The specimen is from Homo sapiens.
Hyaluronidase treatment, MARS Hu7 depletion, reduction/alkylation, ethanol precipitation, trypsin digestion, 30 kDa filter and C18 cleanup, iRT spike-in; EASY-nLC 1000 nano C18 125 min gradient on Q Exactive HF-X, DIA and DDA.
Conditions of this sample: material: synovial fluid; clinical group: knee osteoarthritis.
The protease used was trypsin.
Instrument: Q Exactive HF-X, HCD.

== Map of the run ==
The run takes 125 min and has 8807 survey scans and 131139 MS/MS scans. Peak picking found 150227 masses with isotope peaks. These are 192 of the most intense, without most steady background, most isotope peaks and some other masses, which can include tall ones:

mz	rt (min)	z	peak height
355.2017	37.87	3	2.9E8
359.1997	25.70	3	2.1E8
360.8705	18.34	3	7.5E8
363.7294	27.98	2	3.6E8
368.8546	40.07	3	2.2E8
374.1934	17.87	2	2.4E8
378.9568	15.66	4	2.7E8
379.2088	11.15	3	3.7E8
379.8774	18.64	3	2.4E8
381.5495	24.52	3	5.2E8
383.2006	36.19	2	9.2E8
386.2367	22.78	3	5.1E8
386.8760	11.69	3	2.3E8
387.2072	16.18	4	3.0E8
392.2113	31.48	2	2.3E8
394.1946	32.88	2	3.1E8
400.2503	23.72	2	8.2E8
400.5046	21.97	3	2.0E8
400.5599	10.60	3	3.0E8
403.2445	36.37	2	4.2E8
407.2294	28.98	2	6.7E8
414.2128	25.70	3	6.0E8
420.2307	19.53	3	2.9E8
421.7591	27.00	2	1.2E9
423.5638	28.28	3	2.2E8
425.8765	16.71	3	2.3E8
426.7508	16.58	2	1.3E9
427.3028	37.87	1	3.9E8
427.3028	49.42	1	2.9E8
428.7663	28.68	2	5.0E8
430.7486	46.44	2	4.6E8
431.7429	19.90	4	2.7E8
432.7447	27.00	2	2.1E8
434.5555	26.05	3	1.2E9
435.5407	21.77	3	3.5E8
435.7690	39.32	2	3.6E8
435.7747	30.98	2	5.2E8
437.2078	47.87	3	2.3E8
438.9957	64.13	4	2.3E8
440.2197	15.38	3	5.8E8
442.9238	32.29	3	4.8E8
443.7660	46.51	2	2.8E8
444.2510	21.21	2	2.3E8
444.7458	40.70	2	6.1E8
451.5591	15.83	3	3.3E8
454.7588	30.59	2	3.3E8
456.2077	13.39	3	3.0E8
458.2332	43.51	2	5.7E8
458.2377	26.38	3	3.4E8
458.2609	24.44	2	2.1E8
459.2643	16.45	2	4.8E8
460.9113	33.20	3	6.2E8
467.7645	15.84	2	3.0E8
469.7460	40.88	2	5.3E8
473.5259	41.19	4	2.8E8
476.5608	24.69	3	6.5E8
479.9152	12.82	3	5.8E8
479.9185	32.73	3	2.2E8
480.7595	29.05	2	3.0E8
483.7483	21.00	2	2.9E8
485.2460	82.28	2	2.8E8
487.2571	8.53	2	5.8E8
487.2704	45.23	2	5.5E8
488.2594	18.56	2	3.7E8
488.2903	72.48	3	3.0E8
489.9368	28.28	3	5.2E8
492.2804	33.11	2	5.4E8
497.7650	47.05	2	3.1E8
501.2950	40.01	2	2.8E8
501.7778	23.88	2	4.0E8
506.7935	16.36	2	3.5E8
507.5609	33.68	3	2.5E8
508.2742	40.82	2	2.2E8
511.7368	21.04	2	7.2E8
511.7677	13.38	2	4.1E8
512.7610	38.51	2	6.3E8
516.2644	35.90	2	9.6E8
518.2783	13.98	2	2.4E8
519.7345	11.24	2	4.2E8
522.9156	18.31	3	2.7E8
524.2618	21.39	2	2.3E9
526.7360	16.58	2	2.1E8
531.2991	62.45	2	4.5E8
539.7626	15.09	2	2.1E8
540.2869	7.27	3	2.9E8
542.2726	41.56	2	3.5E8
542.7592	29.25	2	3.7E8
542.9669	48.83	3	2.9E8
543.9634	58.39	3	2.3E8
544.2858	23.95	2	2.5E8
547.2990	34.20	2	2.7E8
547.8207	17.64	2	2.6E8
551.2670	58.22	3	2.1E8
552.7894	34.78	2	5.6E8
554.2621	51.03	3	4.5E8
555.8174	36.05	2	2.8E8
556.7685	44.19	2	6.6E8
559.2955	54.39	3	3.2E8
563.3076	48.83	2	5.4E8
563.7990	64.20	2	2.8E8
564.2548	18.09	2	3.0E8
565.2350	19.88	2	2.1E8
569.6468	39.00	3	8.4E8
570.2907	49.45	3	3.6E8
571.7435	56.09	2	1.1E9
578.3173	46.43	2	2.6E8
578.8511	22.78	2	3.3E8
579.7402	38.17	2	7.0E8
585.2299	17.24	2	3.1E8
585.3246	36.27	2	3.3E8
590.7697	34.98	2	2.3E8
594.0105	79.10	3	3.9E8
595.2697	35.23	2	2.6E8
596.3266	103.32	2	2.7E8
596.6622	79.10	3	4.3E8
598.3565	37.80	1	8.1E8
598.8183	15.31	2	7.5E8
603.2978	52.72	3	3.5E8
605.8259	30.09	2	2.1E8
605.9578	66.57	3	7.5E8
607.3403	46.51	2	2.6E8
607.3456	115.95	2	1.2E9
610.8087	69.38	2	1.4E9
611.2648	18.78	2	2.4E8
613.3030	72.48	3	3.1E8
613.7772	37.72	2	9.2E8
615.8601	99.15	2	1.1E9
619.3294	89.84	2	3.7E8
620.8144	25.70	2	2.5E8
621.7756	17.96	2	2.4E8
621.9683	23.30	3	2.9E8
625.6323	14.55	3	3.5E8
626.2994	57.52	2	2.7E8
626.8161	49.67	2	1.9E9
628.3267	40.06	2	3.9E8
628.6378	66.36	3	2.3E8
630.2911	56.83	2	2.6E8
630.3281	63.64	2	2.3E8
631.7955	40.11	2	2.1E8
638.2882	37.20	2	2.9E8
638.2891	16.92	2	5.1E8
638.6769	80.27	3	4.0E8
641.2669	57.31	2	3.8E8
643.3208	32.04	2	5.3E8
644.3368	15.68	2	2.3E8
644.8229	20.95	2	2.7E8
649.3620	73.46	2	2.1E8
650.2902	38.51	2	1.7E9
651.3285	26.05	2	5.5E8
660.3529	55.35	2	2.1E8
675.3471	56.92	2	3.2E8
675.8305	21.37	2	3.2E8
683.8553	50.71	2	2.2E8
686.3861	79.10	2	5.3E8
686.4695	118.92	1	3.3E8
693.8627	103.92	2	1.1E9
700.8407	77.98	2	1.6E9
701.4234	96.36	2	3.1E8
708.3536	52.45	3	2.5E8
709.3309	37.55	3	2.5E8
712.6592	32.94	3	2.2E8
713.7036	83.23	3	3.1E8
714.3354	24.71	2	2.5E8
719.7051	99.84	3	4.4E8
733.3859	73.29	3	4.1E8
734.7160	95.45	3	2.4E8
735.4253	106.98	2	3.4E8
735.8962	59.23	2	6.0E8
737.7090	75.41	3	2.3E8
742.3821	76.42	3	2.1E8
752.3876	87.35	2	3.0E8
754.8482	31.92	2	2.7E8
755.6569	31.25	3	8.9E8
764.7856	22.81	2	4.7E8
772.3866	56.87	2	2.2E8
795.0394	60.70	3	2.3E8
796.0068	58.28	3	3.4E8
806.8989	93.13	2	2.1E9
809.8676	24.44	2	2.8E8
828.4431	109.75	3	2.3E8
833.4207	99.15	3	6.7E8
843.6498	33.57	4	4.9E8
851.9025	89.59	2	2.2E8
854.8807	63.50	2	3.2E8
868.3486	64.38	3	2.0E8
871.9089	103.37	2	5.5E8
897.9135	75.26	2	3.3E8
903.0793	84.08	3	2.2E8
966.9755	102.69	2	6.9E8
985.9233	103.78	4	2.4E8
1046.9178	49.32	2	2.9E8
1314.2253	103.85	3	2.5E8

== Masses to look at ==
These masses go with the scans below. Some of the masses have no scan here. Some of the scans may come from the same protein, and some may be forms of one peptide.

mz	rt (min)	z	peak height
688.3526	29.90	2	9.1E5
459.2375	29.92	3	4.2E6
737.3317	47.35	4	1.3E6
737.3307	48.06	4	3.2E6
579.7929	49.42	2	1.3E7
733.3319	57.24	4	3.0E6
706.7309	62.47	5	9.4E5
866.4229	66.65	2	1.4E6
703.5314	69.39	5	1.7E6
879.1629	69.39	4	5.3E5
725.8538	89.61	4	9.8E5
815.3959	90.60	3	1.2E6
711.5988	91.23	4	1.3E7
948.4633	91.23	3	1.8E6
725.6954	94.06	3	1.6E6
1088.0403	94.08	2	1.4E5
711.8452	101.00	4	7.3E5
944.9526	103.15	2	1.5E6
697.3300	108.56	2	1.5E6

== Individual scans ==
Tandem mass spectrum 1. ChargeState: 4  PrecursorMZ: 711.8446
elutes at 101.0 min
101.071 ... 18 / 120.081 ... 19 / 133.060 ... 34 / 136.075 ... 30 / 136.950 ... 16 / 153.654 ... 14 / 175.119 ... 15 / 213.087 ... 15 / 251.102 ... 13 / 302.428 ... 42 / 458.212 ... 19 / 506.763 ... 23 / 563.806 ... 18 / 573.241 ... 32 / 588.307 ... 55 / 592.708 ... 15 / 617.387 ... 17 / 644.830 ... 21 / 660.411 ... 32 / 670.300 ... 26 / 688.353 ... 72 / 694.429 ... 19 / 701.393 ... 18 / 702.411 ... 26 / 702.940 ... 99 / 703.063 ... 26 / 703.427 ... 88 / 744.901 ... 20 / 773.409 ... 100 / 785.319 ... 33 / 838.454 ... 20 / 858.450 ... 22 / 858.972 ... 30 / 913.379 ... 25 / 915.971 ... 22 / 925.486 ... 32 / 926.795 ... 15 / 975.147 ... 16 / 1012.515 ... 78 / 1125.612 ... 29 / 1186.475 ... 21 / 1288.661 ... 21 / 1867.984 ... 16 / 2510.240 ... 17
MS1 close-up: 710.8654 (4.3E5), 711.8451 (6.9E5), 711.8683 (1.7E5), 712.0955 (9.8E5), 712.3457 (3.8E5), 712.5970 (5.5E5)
Ion assignments:
175.12  y1
588.31  y5
701.39  y6
838.45  y7
925.49  y8
1012.52  y9
506.76  y9++
1125.61  y10
1288.66  y11
644.83  y11++
688.35  y12++
744.90  y13++
773.41  y14++
858.45  y16++
915.97  y17++
458.21  b3
573.24  b4
670.30  b5
785.32  b6
913.38  b7
1186.48  b10
213.09  internal DP
251.10  internal SY
101.07  imm. Q
136.08  imm. Y
Proposed sequence: N[Deamidated]WRDPDQTDGLGLSYLSSHIANVER
ID confidence: 0.95
Also possible: none
Protein: Gelsolin (GSN, P06396)

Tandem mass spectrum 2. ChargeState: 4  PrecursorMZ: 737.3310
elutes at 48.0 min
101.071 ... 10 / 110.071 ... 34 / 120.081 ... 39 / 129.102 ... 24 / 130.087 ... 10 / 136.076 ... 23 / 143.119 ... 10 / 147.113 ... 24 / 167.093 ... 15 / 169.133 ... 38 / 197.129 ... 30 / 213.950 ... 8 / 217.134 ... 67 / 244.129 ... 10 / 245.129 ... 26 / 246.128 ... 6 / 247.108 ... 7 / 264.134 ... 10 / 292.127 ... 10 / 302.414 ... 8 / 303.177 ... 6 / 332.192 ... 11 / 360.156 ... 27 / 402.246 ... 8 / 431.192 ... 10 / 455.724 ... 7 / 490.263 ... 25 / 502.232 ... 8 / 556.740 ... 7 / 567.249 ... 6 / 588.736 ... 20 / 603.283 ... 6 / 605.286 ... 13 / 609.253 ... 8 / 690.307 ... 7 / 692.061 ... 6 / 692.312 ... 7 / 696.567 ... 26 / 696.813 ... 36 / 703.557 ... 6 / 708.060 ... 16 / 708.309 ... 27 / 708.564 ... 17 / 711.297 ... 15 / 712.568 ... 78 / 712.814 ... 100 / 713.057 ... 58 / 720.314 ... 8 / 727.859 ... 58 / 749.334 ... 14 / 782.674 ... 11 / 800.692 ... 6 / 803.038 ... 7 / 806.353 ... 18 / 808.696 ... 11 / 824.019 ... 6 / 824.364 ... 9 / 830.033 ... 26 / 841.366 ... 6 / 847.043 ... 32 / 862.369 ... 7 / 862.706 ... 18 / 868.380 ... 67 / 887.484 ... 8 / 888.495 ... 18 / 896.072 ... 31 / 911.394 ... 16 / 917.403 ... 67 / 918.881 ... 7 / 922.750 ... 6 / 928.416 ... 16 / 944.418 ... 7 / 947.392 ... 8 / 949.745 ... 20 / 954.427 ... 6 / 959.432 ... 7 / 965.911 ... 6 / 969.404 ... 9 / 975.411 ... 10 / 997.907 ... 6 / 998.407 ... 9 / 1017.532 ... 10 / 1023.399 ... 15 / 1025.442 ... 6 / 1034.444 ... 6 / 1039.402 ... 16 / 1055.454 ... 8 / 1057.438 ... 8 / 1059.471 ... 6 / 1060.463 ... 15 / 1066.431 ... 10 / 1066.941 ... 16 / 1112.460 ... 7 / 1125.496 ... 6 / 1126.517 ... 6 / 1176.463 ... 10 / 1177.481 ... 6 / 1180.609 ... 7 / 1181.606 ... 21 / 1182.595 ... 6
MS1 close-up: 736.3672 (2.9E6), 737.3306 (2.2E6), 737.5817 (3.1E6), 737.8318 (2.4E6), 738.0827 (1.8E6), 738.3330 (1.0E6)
Ion assignments:
147.11  y1
332.19  y3
490.26  y5
605.29  y6
720.31  y7
1039.40  y10
1176.46  y11
588.74  y11++
918.88  y18++
969.40  y19++
1066.43  y20++
711.30  y20+++
782.67  y22+++
806.35  y23+++
830.03  y24+++
868.38  y25+++
917.40  y26+++
949.75  y27+++
712.57  y27++++
197.13  b2
129.10  y1-H2O
130.09  y1-NH3
1112.46  y11-CH4SO
1034.44  y20-CH4SO++
1057.44  y20-H2O++
169.13  a2
244.13  internal AAT
360.16  internal PFD
431.19  internal PFDA
502.23  internal PFDAA
101.07  imm. Q
110.07  imm. H
120.08  imm. F
712.81  y27++++ isotope
1066.94  y20++ isotope
Proposed sequence: VPFDAATLH[Carbamidomethyl]TSTAMAAQHGM[Oxidation]DDDGTGQK
ID confidence: 0.60
Also possible: VPFD[Carbamidomethyl]AATLHTSTAMAAQHGM[Oxidation]DDDGTGQK [0.05]
The peaks do not settle the modification site.
Protein: Gelsolin (GSN, P06396), if the peptide is right

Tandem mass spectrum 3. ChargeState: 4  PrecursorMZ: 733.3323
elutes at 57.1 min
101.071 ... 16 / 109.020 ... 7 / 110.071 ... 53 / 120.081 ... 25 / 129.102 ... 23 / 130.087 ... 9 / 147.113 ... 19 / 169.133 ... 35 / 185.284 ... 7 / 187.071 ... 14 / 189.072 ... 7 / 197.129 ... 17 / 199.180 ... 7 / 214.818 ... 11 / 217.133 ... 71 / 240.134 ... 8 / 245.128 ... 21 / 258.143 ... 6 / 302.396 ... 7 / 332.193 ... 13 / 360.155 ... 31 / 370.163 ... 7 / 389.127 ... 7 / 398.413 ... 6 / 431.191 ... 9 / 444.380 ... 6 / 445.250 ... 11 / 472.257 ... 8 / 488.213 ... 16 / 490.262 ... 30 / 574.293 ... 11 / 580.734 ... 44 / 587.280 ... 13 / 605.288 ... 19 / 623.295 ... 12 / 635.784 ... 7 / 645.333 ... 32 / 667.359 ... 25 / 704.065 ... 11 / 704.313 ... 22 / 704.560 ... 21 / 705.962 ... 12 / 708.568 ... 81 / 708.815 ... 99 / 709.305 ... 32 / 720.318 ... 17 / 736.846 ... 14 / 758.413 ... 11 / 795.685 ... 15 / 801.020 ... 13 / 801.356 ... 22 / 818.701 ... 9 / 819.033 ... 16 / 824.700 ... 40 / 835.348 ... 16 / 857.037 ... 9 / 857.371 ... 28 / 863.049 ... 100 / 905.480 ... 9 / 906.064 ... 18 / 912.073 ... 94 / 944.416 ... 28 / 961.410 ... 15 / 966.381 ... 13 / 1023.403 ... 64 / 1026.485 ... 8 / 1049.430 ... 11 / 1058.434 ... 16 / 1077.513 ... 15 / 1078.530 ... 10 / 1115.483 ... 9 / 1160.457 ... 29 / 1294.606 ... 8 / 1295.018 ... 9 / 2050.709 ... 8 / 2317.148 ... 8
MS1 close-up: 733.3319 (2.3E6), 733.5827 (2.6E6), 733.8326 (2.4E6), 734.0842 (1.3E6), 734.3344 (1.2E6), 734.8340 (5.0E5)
Ion assignments:
147.11  y1
332.19  y3
490.26  y5
605.29  y6
720.32  y7
835.35  y8
966.38  y9
1023.40  y10
1160.46  y11
580.73  y11++
961.41  y19++
1058.43  y20++
705.96  y20+++
801.02  y23+++
824.70  y24+++
863.05  y25+++
912.07  y26+++
944.42  y27+++
708.57  y27++++
197.13  b2
129.10  y1-H2O
130.09  y1-NH3
258.14  y2-NH3
472.26  y5-H2O
587.28  y6-H2O
1049.43  y20-H2O++
169.13  a2
187.07  internal DA
217.13  internal PF-CO
245.13  internal PF
360.16  internal PFD
389.13  internal DDGT
431.19  internal PFDA
101.07  imm. Q
110.07  imm. H
120.08  imm. F
708.82  y27++++ isotope
801.36  y23+++ isotope
Proposed sequence: VPFDAATLH[Carbamidomethyl]TSTAMAAQHGMDDDGTGQK
ID confidence: 0.45
Also possible: VPFD[Carbamidomethyl]AATLHTSTAMAAQHGMDDDGTGQK [0.15]; [Carbamidomethyl]-VPFDAATLHTSTAMAAQHGMDDDGTGQK [0.05]
The peaks do not settle the modification site.
Protein: Gelsolin (GSN, P06396), if the peptide is right

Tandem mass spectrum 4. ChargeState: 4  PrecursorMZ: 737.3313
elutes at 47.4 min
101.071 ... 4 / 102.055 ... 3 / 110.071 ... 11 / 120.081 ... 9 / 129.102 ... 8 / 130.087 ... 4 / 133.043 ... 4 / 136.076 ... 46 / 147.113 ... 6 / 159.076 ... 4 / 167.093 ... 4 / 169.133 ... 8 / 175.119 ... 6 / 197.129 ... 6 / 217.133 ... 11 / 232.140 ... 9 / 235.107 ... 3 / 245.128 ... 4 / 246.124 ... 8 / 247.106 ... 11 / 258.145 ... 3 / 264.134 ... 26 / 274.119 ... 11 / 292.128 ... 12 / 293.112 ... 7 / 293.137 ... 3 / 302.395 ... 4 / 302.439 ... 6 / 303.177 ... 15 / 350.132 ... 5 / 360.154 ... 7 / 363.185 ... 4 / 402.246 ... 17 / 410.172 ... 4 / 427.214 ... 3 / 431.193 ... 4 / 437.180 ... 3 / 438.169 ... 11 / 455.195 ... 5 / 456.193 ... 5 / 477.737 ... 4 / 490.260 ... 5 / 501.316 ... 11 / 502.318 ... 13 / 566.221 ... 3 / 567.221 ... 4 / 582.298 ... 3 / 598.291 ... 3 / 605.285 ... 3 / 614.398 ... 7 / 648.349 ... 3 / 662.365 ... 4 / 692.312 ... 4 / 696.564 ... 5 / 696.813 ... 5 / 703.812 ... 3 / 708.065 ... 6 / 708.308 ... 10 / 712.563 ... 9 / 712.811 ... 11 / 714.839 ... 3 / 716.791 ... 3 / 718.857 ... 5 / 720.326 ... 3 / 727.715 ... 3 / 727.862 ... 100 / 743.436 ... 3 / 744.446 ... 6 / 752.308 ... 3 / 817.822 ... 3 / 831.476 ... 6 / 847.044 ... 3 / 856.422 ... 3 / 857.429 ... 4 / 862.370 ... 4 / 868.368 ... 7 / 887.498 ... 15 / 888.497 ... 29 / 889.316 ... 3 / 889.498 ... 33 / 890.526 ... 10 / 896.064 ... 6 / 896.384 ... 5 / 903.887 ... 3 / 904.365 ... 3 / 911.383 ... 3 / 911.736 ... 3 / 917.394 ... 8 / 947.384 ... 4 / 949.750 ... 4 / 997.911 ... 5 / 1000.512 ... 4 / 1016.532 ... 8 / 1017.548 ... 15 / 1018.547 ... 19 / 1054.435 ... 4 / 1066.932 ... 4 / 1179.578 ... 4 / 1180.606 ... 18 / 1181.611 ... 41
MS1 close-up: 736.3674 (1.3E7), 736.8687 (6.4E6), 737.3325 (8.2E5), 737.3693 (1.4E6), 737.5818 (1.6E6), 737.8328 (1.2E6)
Ion assignments:
147.11  y1
490.26  y5
605.29  y6
720.33  y7
716.79  y13++
752.31  y14++
817.82  y15++
903.89  y17++
947.38  y18++
997.91  y19++
868.37  y25+++
917.39  y26+++
949.75  y27+++
712.56  y27++++
197.13  b2
857.43  b17++
129.10  y1-H2O
130.09  y1-NH3
258.15  y2-NH3
169.13  a2
101.07  imm. Q
110.07  imm. H
120.08  imm. F
712.81  y27++++ isotope
Proposed sequence: VPFDAATLHTSTAMAAQH[Carbamidomethyl]GM[Oxidation]DDDGTGQK
ID confidence: 0.30
Also possible: none
Protein: Gelsolin (GSN, P06396), if the peptide is right

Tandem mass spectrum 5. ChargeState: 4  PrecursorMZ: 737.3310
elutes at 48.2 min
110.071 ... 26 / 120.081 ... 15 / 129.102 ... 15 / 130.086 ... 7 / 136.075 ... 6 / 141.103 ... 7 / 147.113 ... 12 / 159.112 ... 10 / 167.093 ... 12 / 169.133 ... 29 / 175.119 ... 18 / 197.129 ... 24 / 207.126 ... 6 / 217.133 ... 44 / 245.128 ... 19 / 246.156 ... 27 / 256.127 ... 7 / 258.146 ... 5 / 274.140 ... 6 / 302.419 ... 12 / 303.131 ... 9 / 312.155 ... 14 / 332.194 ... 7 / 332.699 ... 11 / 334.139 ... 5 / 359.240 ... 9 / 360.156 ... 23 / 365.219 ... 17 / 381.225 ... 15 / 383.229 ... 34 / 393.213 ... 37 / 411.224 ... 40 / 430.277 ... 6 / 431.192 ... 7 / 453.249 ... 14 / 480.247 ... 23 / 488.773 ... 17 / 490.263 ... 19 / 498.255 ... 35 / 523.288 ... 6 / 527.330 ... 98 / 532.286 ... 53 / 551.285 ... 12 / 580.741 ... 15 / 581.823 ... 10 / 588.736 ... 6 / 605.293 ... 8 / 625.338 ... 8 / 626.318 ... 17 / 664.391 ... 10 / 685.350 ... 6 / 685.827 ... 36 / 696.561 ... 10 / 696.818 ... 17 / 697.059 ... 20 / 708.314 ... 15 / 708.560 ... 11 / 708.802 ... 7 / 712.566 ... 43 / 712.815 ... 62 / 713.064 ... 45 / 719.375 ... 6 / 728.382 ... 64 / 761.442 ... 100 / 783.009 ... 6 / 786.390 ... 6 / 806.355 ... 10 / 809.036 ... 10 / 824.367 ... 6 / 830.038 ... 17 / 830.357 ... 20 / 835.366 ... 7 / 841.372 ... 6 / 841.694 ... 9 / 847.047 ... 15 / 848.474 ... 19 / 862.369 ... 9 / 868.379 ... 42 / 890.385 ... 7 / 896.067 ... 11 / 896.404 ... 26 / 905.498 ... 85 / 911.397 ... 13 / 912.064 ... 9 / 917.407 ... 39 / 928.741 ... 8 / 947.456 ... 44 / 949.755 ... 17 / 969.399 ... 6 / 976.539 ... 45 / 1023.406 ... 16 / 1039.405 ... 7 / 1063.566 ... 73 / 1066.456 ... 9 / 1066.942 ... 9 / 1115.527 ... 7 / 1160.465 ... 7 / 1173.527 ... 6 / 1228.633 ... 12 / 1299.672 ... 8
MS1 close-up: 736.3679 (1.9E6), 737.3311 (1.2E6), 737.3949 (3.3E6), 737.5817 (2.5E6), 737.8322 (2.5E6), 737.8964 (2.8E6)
Ion assignments:
147.11  y1
332.19  y3
490.26  y5
605.29  y6
1023.41  y10
1160.47  y11
580.74  y11++
969.40  y19++
1066.46  y20++
1173.53  y22++
806.36  y23+++
830.04  y24+++
868.38  y25+++
917.41  y26+++
949.76  y27+++
712.57  y27++++
197.13  b2
685.35  b13++
129.10  y1-H2O
130.09  y1-NH3
258.15  y2-NH3
169.13  a2
110.07  imm. H
120.08  imm. F
712.82  y27++++ isotope
713.06  y27++++ 2nd isotope
Proposed sequence: VPFDAATLH[Carbamidomethyl]TSTAM[Oxidation]AAQHGMDDDGTGQK
ID confidence: 0.55
Also possible: VPFDAATLH[Carbamidomethyl]TSTAMAAQHGM[Oxidation]DDDGTGQK [0.05]
The peaks do not settle the modification site.
Protein: Gelsolin (GSN, P06396), if the peptide is right

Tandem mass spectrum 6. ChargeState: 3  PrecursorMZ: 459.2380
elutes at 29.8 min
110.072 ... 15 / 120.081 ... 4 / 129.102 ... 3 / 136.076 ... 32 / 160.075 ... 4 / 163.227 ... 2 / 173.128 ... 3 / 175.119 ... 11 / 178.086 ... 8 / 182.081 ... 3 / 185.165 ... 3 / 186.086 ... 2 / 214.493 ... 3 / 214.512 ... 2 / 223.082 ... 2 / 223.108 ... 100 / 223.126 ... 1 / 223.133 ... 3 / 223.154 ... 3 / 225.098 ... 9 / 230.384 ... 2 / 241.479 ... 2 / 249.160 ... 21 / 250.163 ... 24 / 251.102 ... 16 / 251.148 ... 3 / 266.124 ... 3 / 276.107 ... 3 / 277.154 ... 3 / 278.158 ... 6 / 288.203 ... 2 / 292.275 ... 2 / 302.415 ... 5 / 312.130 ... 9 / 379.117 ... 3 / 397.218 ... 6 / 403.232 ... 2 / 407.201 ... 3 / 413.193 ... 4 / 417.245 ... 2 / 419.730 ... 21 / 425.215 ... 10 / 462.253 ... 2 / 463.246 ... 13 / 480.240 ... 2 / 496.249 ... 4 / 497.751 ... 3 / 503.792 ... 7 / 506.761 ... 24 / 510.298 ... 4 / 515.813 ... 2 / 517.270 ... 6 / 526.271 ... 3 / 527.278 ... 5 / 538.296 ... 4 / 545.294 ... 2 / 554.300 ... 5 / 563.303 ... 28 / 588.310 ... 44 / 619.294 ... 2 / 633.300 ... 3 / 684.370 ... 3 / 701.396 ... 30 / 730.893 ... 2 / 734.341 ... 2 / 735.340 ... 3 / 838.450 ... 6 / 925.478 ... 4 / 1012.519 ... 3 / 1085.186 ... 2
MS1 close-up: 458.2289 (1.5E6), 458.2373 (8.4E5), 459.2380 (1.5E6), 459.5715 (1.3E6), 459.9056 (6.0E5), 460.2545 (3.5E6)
Relative to scan 1, the neutral mass is about 1468.66 Da lighter. Recurring here: scan 1's y1, y5, y6, y7, y8, y9 and y9++.
Ion assignments:
175.12  y1
403.23  y3
517.27  y4
588.31  y5
701.40  y6
838.45  y7
419.73  y7++
925.48  y8
463.25  y8++
1012.52  y9
506.76  y9++
563.30  y10++
251.10  b2
684.37  y6-NH3
497.75  y9-H2O++
554.30  y10-H2O++
223.11  a2
186.09  internal AN
223.15  internal HI-CO
225.10  internal SH
249.16  internal YL-CO
251.15  internal HI
277.15  internal YL
312.13  internal SSH
425.22  internal LSSH
110.07  imm. H
136.08  imm. Y
Proposed sequence: SYLSSHIANVER
ID confidence: 0.99
Also possible: none
Protein: Gelsolin (GSN, P06396)

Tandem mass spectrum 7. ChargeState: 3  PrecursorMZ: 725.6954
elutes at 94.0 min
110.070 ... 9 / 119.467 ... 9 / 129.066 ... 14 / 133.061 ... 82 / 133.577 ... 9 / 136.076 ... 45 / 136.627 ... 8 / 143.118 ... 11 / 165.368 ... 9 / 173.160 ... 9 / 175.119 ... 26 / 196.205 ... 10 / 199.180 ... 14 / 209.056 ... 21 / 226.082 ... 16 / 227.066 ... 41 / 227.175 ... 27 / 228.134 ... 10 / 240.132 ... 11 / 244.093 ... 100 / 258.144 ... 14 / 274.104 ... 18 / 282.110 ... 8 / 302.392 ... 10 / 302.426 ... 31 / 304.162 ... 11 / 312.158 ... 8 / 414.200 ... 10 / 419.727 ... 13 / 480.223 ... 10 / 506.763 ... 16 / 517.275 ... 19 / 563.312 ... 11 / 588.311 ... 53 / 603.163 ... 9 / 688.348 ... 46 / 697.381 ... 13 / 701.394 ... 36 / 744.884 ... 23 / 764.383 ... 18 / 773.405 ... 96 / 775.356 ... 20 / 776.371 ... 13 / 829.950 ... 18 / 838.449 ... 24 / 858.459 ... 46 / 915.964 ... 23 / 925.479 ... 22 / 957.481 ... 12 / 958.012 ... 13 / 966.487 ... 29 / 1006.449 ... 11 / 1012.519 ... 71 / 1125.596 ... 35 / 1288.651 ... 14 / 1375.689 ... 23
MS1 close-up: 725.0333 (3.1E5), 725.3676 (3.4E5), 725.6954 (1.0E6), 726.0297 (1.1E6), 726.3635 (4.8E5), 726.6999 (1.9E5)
Relative to scan 6, this peptide measures about 799.37 Da heavier. The peaks in common include scan 6's y5, y6, y7, y7++, y8, y9, y9++ and y10++.
Ion assignments:
175.12  y1
304.16  y2
517.28  y4
588.31  y5
701.39  y6
838.45  y7
419.73  y7++
925.48  y8
1012.52  y9
506.76  y9++
1125.60  y10
563.31  y10++
1288.65  y11
1375.69  y12
688.35  y12++
744.88  y13++
773.41  y14++
829.95  y15++
858.46  y16++
915.96  y17++
966.49  y18++
244.09  b2
957.48  y18-H2O++
226.08  b2-H2O
227.07  b2-NH3
228.13  internal GLG
240.13  internal GLS-H2O
258.14  internal GLS
274.10  internal TDG
414.20  internal ANVE
110.07  imm. H
136.08  imm. Y
Proposed sequence: DQTDGLGLSYLSSHIANVER
ID confidence: 0.99
Also possible: none
Protein: Gelsolin (GSN, P06396)

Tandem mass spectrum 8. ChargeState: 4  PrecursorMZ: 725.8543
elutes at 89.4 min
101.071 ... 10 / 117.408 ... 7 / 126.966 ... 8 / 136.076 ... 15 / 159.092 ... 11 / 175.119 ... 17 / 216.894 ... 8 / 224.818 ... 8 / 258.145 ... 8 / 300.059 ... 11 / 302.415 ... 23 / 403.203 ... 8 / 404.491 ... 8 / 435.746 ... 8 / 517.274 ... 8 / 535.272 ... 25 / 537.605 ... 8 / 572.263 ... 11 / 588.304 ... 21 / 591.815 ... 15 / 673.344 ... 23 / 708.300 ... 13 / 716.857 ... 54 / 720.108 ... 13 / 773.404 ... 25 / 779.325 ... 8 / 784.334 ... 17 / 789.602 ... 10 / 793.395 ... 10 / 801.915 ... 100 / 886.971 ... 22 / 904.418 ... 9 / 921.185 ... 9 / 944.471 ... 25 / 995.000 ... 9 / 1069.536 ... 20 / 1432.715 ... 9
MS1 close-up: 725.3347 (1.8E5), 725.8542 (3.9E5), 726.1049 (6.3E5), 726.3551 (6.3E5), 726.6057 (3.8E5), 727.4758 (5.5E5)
Compared with scan 7, the neutral mass is about 725.32 Da heavier. Shared peaks include scan 7's y1, y4 and y5.
Ion assignments:
175.12  y1
517.27  y4
588.30  y5
1069.54  y9
535.27  y9++
591.82  y10++
673.34  y11++
1432.72  y12
716.86  y12++
773.40  y13++
801.92  y14++
886.97  y16++
944.47  y17++
995.00  y18++
572.26  b4
784.33  b6
793.40  y14-NH3++
258.15  internal GLS
101.07  imm. Q
136.08  imm. Y
159.09  imm. W
Proposed sequence: NWRDPDQTDGLGLSYLSSH[Carbamidomethyl]IANVER
ID confidence: 0.70
Also possible: none
Protein: Gelsolin (GSN, P06396), if the peptide is right

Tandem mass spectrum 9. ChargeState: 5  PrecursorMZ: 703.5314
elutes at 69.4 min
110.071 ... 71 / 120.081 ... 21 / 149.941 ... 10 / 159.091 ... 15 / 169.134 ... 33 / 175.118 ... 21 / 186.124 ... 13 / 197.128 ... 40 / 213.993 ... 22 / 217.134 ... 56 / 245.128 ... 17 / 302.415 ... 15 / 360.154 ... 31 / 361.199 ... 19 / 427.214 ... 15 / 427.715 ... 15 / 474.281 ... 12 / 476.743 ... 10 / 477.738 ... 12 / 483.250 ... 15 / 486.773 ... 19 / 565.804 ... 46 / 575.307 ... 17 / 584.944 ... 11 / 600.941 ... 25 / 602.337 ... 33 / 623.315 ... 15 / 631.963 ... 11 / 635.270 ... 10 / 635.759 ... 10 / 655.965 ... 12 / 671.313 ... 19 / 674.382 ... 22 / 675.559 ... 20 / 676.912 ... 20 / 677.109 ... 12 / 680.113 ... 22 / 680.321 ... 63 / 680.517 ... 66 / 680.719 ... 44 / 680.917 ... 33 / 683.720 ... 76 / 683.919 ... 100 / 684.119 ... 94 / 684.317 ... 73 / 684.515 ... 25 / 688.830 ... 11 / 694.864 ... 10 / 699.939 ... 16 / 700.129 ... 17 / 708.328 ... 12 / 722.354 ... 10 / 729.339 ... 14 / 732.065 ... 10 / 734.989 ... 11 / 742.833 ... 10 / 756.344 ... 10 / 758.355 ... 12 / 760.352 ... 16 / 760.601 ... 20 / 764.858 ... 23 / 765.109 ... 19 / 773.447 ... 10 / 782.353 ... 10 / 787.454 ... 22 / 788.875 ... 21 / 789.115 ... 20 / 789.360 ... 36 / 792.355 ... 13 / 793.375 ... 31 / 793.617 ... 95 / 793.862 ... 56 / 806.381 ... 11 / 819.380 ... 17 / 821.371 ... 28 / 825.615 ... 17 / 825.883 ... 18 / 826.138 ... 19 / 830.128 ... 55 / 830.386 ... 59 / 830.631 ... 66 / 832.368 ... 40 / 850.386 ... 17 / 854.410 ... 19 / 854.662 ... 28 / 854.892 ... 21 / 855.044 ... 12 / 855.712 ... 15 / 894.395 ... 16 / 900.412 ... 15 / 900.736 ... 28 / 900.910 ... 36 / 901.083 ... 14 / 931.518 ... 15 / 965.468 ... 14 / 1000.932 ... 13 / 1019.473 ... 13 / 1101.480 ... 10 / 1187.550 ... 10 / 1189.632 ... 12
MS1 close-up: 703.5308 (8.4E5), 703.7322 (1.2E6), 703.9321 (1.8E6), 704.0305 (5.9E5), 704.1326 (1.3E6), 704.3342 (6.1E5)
Ion assignments:
175.12  y1
361.20  y2
474.28  y3
602.34  y4
787.45  y5
486.77  y7++
565.80  y9++
623.32  y10++
832.37  y14++
900.91  y15++
600.94  y15+++
1101.48  y19++
758.36  y20+++
1187.55  y21++
900.41  y24+++
683.72  y31^5
197.13  b2
476.74  b9++
722.35  b14++
793.38  b16++
680.32  b20+++
729.34  y12-H2O++
169.13  a2
699.94  precursor-H2O^5
700.13  precursor-NH3^5
360.15  internal PFD
110.07  imm. H
120.08  imm. F
159.09  imm. W
683.92  y31^5 isotope
684.12  y31^5 2nd isotope
684.32  y31^5 3rd isotope
Proposed sequence: VPFDAATLHTSTAMAAQHGMDDDGTGQK[Carbamidomethyl]QIWR
ID confidence: 0.90
Also possible: none
Protein: Gelsolin (GSN, P06396)

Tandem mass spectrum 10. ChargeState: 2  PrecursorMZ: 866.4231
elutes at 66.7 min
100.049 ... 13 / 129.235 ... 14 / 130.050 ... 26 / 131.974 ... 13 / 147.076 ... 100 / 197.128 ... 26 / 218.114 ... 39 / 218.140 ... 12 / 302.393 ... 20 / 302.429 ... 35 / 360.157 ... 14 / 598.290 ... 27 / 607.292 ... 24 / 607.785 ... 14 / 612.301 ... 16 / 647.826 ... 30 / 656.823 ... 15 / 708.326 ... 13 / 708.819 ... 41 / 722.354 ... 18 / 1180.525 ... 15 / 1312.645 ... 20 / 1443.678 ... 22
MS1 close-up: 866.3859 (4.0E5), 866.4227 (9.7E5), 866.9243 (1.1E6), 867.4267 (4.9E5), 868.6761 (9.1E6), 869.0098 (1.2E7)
Ion assignments:
147.08  y1
218.11  y2
197.13  b2
1312.65  b13
656.82  b13++
1443.68  b14
722.35  b14++
130.05  y1-NH3
612.30  b12-H2O++
647.83  b13-H2O++
360.16  internal PFD
Proposed sequence: VPFDAATLHTSTAMAAQ
ID confidence: 0.90
Also possible: none
Protein: Gelsolin (GSN, P06396)

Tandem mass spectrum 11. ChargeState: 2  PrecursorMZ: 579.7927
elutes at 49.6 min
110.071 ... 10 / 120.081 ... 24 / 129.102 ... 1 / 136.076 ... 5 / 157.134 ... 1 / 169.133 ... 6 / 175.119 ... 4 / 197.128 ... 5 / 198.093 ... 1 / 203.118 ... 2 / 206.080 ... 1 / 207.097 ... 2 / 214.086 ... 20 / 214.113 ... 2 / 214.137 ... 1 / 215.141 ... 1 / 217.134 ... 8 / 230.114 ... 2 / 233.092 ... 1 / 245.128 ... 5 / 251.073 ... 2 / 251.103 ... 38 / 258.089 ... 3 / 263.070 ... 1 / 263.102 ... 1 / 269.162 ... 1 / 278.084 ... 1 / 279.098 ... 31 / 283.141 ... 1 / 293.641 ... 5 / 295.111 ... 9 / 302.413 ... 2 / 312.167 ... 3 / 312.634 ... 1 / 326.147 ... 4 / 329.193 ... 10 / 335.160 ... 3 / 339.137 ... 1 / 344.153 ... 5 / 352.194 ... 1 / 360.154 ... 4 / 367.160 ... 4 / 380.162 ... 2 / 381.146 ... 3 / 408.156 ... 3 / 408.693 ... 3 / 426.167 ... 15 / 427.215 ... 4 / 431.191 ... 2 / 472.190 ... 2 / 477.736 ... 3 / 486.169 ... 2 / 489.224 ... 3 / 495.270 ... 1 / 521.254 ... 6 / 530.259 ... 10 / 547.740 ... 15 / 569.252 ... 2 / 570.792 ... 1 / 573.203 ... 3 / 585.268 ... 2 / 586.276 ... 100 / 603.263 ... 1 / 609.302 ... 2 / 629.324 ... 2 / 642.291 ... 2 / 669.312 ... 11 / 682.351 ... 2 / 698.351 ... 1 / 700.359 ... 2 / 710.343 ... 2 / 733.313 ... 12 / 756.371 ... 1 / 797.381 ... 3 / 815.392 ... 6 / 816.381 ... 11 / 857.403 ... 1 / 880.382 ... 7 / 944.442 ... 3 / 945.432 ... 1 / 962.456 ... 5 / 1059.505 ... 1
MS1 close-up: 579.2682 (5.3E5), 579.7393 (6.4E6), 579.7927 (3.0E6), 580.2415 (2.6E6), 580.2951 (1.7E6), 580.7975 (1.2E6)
Ion assignments:
207.10  y2
344.15  y3
629.32  y6
700.36  y7
815.39  y8
962.46  y9
1059.51  y10
197.13  b2
530.26  b5
326.15  y3-H2O
682.35  y7-H2O
797.38  y8-H2O
944.44  y9-H2O
521.25  y10-H2O++
169.13  a2
570.79  precursor-H2O++
110.07  imm. H
120.08  imm. F
Proposed sequence: VPFDAATLHTS
ID confidence: 0.95
Also possible: none
Protein: Gelsolin (GSN, P06396)

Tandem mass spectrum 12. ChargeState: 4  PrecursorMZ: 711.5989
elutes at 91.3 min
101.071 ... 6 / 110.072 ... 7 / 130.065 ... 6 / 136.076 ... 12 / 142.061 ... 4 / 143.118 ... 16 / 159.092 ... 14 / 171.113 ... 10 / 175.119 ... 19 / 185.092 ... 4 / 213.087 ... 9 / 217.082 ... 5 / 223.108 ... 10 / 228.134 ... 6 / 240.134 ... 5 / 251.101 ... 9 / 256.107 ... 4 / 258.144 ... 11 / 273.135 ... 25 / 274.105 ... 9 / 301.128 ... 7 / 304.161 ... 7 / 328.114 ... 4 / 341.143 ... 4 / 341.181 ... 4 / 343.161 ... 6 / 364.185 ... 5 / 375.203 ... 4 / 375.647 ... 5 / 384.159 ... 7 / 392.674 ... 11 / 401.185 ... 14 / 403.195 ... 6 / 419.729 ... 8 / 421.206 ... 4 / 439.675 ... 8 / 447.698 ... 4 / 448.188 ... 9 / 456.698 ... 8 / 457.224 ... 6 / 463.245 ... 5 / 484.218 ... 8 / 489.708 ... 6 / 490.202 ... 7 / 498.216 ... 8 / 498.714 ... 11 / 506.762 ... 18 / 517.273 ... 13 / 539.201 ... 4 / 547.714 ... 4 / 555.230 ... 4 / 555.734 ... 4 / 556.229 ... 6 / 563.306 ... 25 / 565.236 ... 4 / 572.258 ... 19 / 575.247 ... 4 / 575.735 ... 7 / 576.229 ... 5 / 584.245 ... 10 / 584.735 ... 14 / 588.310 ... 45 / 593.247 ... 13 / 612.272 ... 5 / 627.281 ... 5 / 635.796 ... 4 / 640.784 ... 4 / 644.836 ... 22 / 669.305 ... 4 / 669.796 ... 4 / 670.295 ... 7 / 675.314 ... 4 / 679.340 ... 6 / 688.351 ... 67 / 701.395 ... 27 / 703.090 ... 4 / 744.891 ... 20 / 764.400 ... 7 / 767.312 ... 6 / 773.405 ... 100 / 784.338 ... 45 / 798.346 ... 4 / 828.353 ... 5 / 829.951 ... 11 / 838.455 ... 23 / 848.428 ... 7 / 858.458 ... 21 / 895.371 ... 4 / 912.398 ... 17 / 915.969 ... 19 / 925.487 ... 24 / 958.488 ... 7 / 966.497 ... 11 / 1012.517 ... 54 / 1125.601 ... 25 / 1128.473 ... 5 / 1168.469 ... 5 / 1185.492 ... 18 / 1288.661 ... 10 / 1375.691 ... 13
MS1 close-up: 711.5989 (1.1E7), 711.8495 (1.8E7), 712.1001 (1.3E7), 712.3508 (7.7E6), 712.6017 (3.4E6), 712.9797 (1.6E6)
Compared with scan 1, this peptide measures about 0.98 Da lighter. The peaks in common include that scan's y10, y11, y11++, y12++, y13++, y14++, y16++ and y17++. Shifted by that mass: that scan's b3 to 457.22, b4 to 572.26, b5 to 669.31, b6 to 784.34, b7 to 912.40.
Ion assignments:
175.12  y1
304.16  y2
517.27  y4
588.31  y5
701.40  y6
838.46  y7
419.73  y7++
925.49  y8
463.25  y8++
1012.52  y9
506.76  y9++
1125.60  y10
563.31  y10++
1288.66  y11
644.84  y11++
1375.69  y12
688.35  y12++
744.89  y13++
773.41  y14++
829.95  y15++
858.46  y16++
915.97  y17++
966.50  y18++
848.43  y23+++
301.13  b2
457.22  b3
572.26  b4
669.31  b5
784.34  b6
392.67  b6++
912.40  b7
456.70  b7++
1128.47  b9
1185.49  b10
593.25  b10++
679.34  y12-H2O++
764.40  y14-H2O++
555.23  b4-NH3
767.31  b6-NH3
384.16  b6-NH3++
895.37  b7-NH3
447.70  b7-H2O++
448.19  b7-NH3++
498.22  b8-H2O++
498.71  b8-NH3++
555.73  b9-H2O++
556.23  b9-NH3++
1168.47  b10-NH3
584.25  b10-H2O++
584.74  b10-NH3++
640.78  b11-H2O++
669.80  b12-NH3++
273.14  a2
143.12  internal GL-CO
171.11  internal GL
185.09  internal DP-CO
213.09  internal DP
217.08  internal TD
223.11  internal SY-CO
228.13  internal GLG
240.13  internal GLS-H2O
251.10  internal SY
258.14  internal GLS
274.11  internal TDG
328.11  internal DPD
341.14  internal PDQ
343.16  internal NVE
364.19  internal LSY
421.21  internal GLSY
484.22  internal RDPD
101.07  imm. Q
110.07  imm. H
136.08  imm. Y
159.09  imm. W
Proposed sequence: NWRDPDQTDGLGLSYLSSHIANVER
ID confidence: 0.99
Also possible: none
Protein: Gelsolin (GSN, P06396)

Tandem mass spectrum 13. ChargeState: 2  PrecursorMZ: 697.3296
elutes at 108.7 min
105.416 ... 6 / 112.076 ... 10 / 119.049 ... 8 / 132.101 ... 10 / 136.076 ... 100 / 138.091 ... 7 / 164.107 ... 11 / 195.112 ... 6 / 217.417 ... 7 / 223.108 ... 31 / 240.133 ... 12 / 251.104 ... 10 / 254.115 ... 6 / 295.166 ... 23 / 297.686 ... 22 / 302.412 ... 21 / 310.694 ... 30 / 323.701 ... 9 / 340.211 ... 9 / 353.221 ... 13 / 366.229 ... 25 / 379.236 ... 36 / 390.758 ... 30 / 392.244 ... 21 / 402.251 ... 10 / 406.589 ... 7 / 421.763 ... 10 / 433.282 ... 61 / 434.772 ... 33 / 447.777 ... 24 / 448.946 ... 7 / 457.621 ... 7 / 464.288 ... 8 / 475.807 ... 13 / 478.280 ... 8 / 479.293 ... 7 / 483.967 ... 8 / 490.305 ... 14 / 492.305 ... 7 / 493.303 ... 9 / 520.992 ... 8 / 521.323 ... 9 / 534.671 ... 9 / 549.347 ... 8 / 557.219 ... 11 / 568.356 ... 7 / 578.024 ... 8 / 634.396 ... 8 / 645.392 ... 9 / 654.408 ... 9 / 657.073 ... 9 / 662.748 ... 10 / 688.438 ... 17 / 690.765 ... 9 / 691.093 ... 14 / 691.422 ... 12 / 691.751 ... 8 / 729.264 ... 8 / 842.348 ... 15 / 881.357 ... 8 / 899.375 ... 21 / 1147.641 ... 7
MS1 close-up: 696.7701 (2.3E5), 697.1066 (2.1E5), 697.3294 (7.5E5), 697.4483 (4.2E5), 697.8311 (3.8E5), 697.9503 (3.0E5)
Ion assignments:
132.10  y1
295.17  y2
557.22  b5
729.26  b7
842.35  b8
899.38  b9
881.36  b9-H2O
136.08  imm. Y
Proposed sequence: DPDQTDGLGLSYL
ID confidence: 0.85
Also possible: none
Protein: Gelsolin (GSN, P06396)

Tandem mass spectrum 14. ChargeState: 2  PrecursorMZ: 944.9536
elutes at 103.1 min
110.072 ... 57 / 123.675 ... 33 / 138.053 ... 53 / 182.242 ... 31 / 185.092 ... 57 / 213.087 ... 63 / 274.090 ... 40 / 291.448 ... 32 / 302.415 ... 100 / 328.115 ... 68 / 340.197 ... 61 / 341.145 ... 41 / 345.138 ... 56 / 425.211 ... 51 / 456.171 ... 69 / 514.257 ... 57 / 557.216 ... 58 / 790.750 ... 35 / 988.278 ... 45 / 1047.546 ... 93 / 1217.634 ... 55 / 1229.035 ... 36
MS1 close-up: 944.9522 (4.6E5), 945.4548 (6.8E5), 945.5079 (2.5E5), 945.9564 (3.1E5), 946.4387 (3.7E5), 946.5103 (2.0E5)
Ion assignments:
340.20  y3
514.26  y5
1047.55  y10
1217.63  y12
213.09  b2
328.12  b3
456.17  b4
557.22  b5
185.09  a2
341.15  internal PDQ
345.14  internal DQT
425.21  internal LSSH
110.07  imm. H
Proposed sequence: DPDQTDGLGLSYLSSHIA
ID confidence: 0.90
Also possible: none
Protein: Gelsolin (GSN, P06396)

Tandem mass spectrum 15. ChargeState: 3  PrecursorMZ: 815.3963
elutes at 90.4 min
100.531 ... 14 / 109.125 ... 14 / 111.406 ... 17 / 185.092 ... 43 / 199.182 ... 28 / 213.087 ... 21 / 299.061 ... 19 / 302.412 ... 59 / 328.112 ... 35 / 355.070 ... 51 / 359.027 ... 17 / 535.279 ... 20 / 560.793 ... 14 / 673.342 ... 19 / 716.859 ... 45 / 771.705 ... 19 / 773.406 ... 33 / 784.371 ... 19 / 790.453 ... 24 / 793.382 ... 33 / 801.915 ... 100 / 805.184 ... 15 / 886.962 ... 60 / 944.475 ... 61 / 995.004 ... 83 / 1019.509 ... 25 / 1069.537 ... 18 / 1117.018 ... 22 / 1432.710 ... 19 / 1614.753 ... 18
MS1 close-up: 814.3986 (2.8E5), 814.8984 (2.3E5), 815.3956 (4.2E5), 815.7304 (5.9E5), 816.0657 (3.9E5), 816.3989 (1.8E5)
Ion assignments:
1069.54  y9
535.28  y9++
673.34  y11++
1432.71  y12
716.86  y12++
773.41  y13++
801.92  y14++
886.96  y16++
944.48  y17++
995.00  y18++
213.09  b2
328.11  b3
185.09  a2
Proposed sequence: DPDQTDGLGLSYLSSH[Carbamidomethyl]IANVER
ID confidence: 0.30
Also possible: none
Protein: Gelsolin (GSN, P06396), if the peptide is right

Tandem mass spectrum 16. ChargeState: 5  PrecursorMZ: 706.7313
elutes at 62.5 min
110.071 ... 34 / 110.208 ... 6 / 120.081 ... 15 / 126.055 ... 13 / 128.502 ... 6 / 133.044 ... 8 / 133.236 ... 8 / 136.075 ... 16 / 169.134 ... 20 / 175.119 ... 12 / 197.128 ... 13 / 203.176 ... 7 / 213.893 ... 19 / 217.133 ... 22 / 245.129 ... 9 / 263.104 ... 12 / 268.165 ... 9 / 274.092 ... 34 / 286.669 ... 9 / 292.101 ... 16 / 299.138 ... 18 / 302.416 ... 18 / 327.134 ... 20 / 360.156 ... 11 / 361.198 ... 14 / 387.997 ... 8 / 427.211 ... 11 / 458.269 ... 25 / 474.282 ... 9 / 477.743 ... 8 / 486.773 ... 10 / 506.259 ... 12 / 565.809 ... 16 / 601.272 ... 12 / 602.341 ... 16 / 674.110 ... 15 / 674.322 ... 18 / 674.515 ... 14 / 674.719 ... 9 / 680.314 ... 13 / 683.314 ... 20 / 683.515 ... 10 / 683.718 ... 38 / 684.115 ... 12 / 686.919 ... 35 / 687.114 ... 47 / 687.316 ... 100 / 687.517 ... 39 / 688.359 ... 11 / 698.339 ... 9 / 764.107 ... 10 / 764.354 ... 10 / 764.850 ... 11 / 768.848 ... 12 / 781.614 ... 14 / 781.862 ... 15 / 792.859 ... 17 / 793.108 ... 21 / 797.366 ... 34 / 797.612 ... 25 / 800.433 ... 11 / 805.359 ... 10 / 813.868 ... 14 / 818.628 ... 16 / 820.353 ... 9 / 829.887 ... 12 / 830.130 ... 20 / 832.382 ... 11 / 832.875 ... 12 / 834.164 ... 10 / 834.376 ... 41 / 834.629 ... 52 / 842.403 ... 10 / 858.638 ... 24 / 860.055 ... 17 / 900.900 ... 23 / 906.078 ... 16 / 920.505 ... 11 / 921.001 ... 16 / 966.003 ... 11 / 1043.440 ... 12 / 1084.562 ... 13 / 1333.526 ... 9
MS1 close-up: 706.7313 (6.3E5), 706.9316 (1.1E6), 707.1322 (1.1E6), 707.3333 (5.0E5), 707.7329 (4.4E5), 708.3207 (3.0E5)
Ion assignments:
175.12  y1
361.20  y2
474.28  y3
602.34  y4
458.27  y6++
486.77  y7++
565.81  y9++
832.38  y14++
900.90  y15++
797.37  y21+++
860.06  y23+++
686.92  y31^5
197.13  b2
169.13  a2
110.07  imm. H
120.08  imm. F
687.11  y31^5 isotope
687.32  y31^5 2nd isotope
687.52  y31^5 3rd isotope
Proposed sequence: VPFDAATLHTSTAM[Oxidation]AAQHGMDDDGTGQK[Carbamidomethyl]QIWR
ID confidence: 0.35
Also possible: none
Protein: Gelsolin (GSN, P06396), if the peptide is right

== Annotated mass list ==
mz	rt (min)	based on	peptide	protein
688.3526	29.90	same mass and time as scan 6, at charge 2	SYLSSHIANVER	GSN
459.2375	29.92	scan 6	SYLSSHIANVER	GSN
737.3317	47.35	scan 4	VPFDAATLHTSTAMAAQH[Carbamidomethyl]GM[Oxidation]DDDGTGQK (only a guess)	GSN, if the peptide is right
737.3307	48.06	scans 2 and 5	VPFDAATLH[Carbamidomethyl]TSTAMAAQHGM[Oxidation]DDDGTGQK (uncertain)	GSN, if the peptide is right
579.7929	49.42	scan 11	VPFDAATLHTS	GSN
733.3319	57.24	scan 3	VPFDAATLH[Carbamidomethyl]TSTAMAAQHGMDDDGTGQK (only a guess)	GSN, if the peptide is right
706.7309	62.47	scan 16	VPFDAATLHTSTAM[Oxidation]AAQHGMDDDGTGQK[Carbamidomethyl]QIWR (only a guess)	GSN, if the peptide is right
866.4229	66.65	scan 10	VPFDAATLHTSTAMAAQ	GSN
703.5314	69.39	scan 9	VPFDAATLHTSTAMAAQHGMDDDGTGQK[Carbamidomethyl]QIWR	GSN
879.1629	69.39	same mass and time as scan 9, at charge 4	VPFDAATLHTSTAMAAQHGMDDDGTGQK[Carbamidomethyl]QIWR	GSN
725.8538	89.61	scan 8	NWRDPDQTDGLGLSYLSSH[Carbamidomethyl]IANVER (uncertain)	GSN, if the peptide is right
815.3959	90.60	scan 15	DPDQTDGLGLSYLSSH[Carbamidomethyl]IANVER (only a guess)	GSN, if the peptide is right
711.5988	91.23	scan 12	NWRDPDQTDGLGLSYLSSHIANVER	GSN
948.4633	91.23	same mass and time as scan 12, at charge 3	NWRDPDQTDGLGLSYLSSHIANVER	GSN
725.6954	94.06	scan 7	DQTDGLGLSYLSSHIANVER	GSN
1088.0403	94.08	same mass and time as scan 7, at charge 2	DQTDGLGLSYLSSHIANVER	GSN
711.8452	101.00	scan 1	N[Deamidated]WRDPDQTDGLGLSYLSSHIANVER	GSN
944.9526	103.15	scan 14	DPDQTDGLGLSYLSSHIA	GSN
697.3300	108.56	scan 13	DPDQTDGLGLSYL	GSN

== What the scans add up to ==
- Scans 1, 6, 7, 9, 10, 11, 12, 13 and 14: 8 peptides of Gelsolin (GSN, P06396). These scans cover residues 395-451 of its 782 residues. Scans 2, 3, 4, 5, 8, 15 and 16 may belong here too.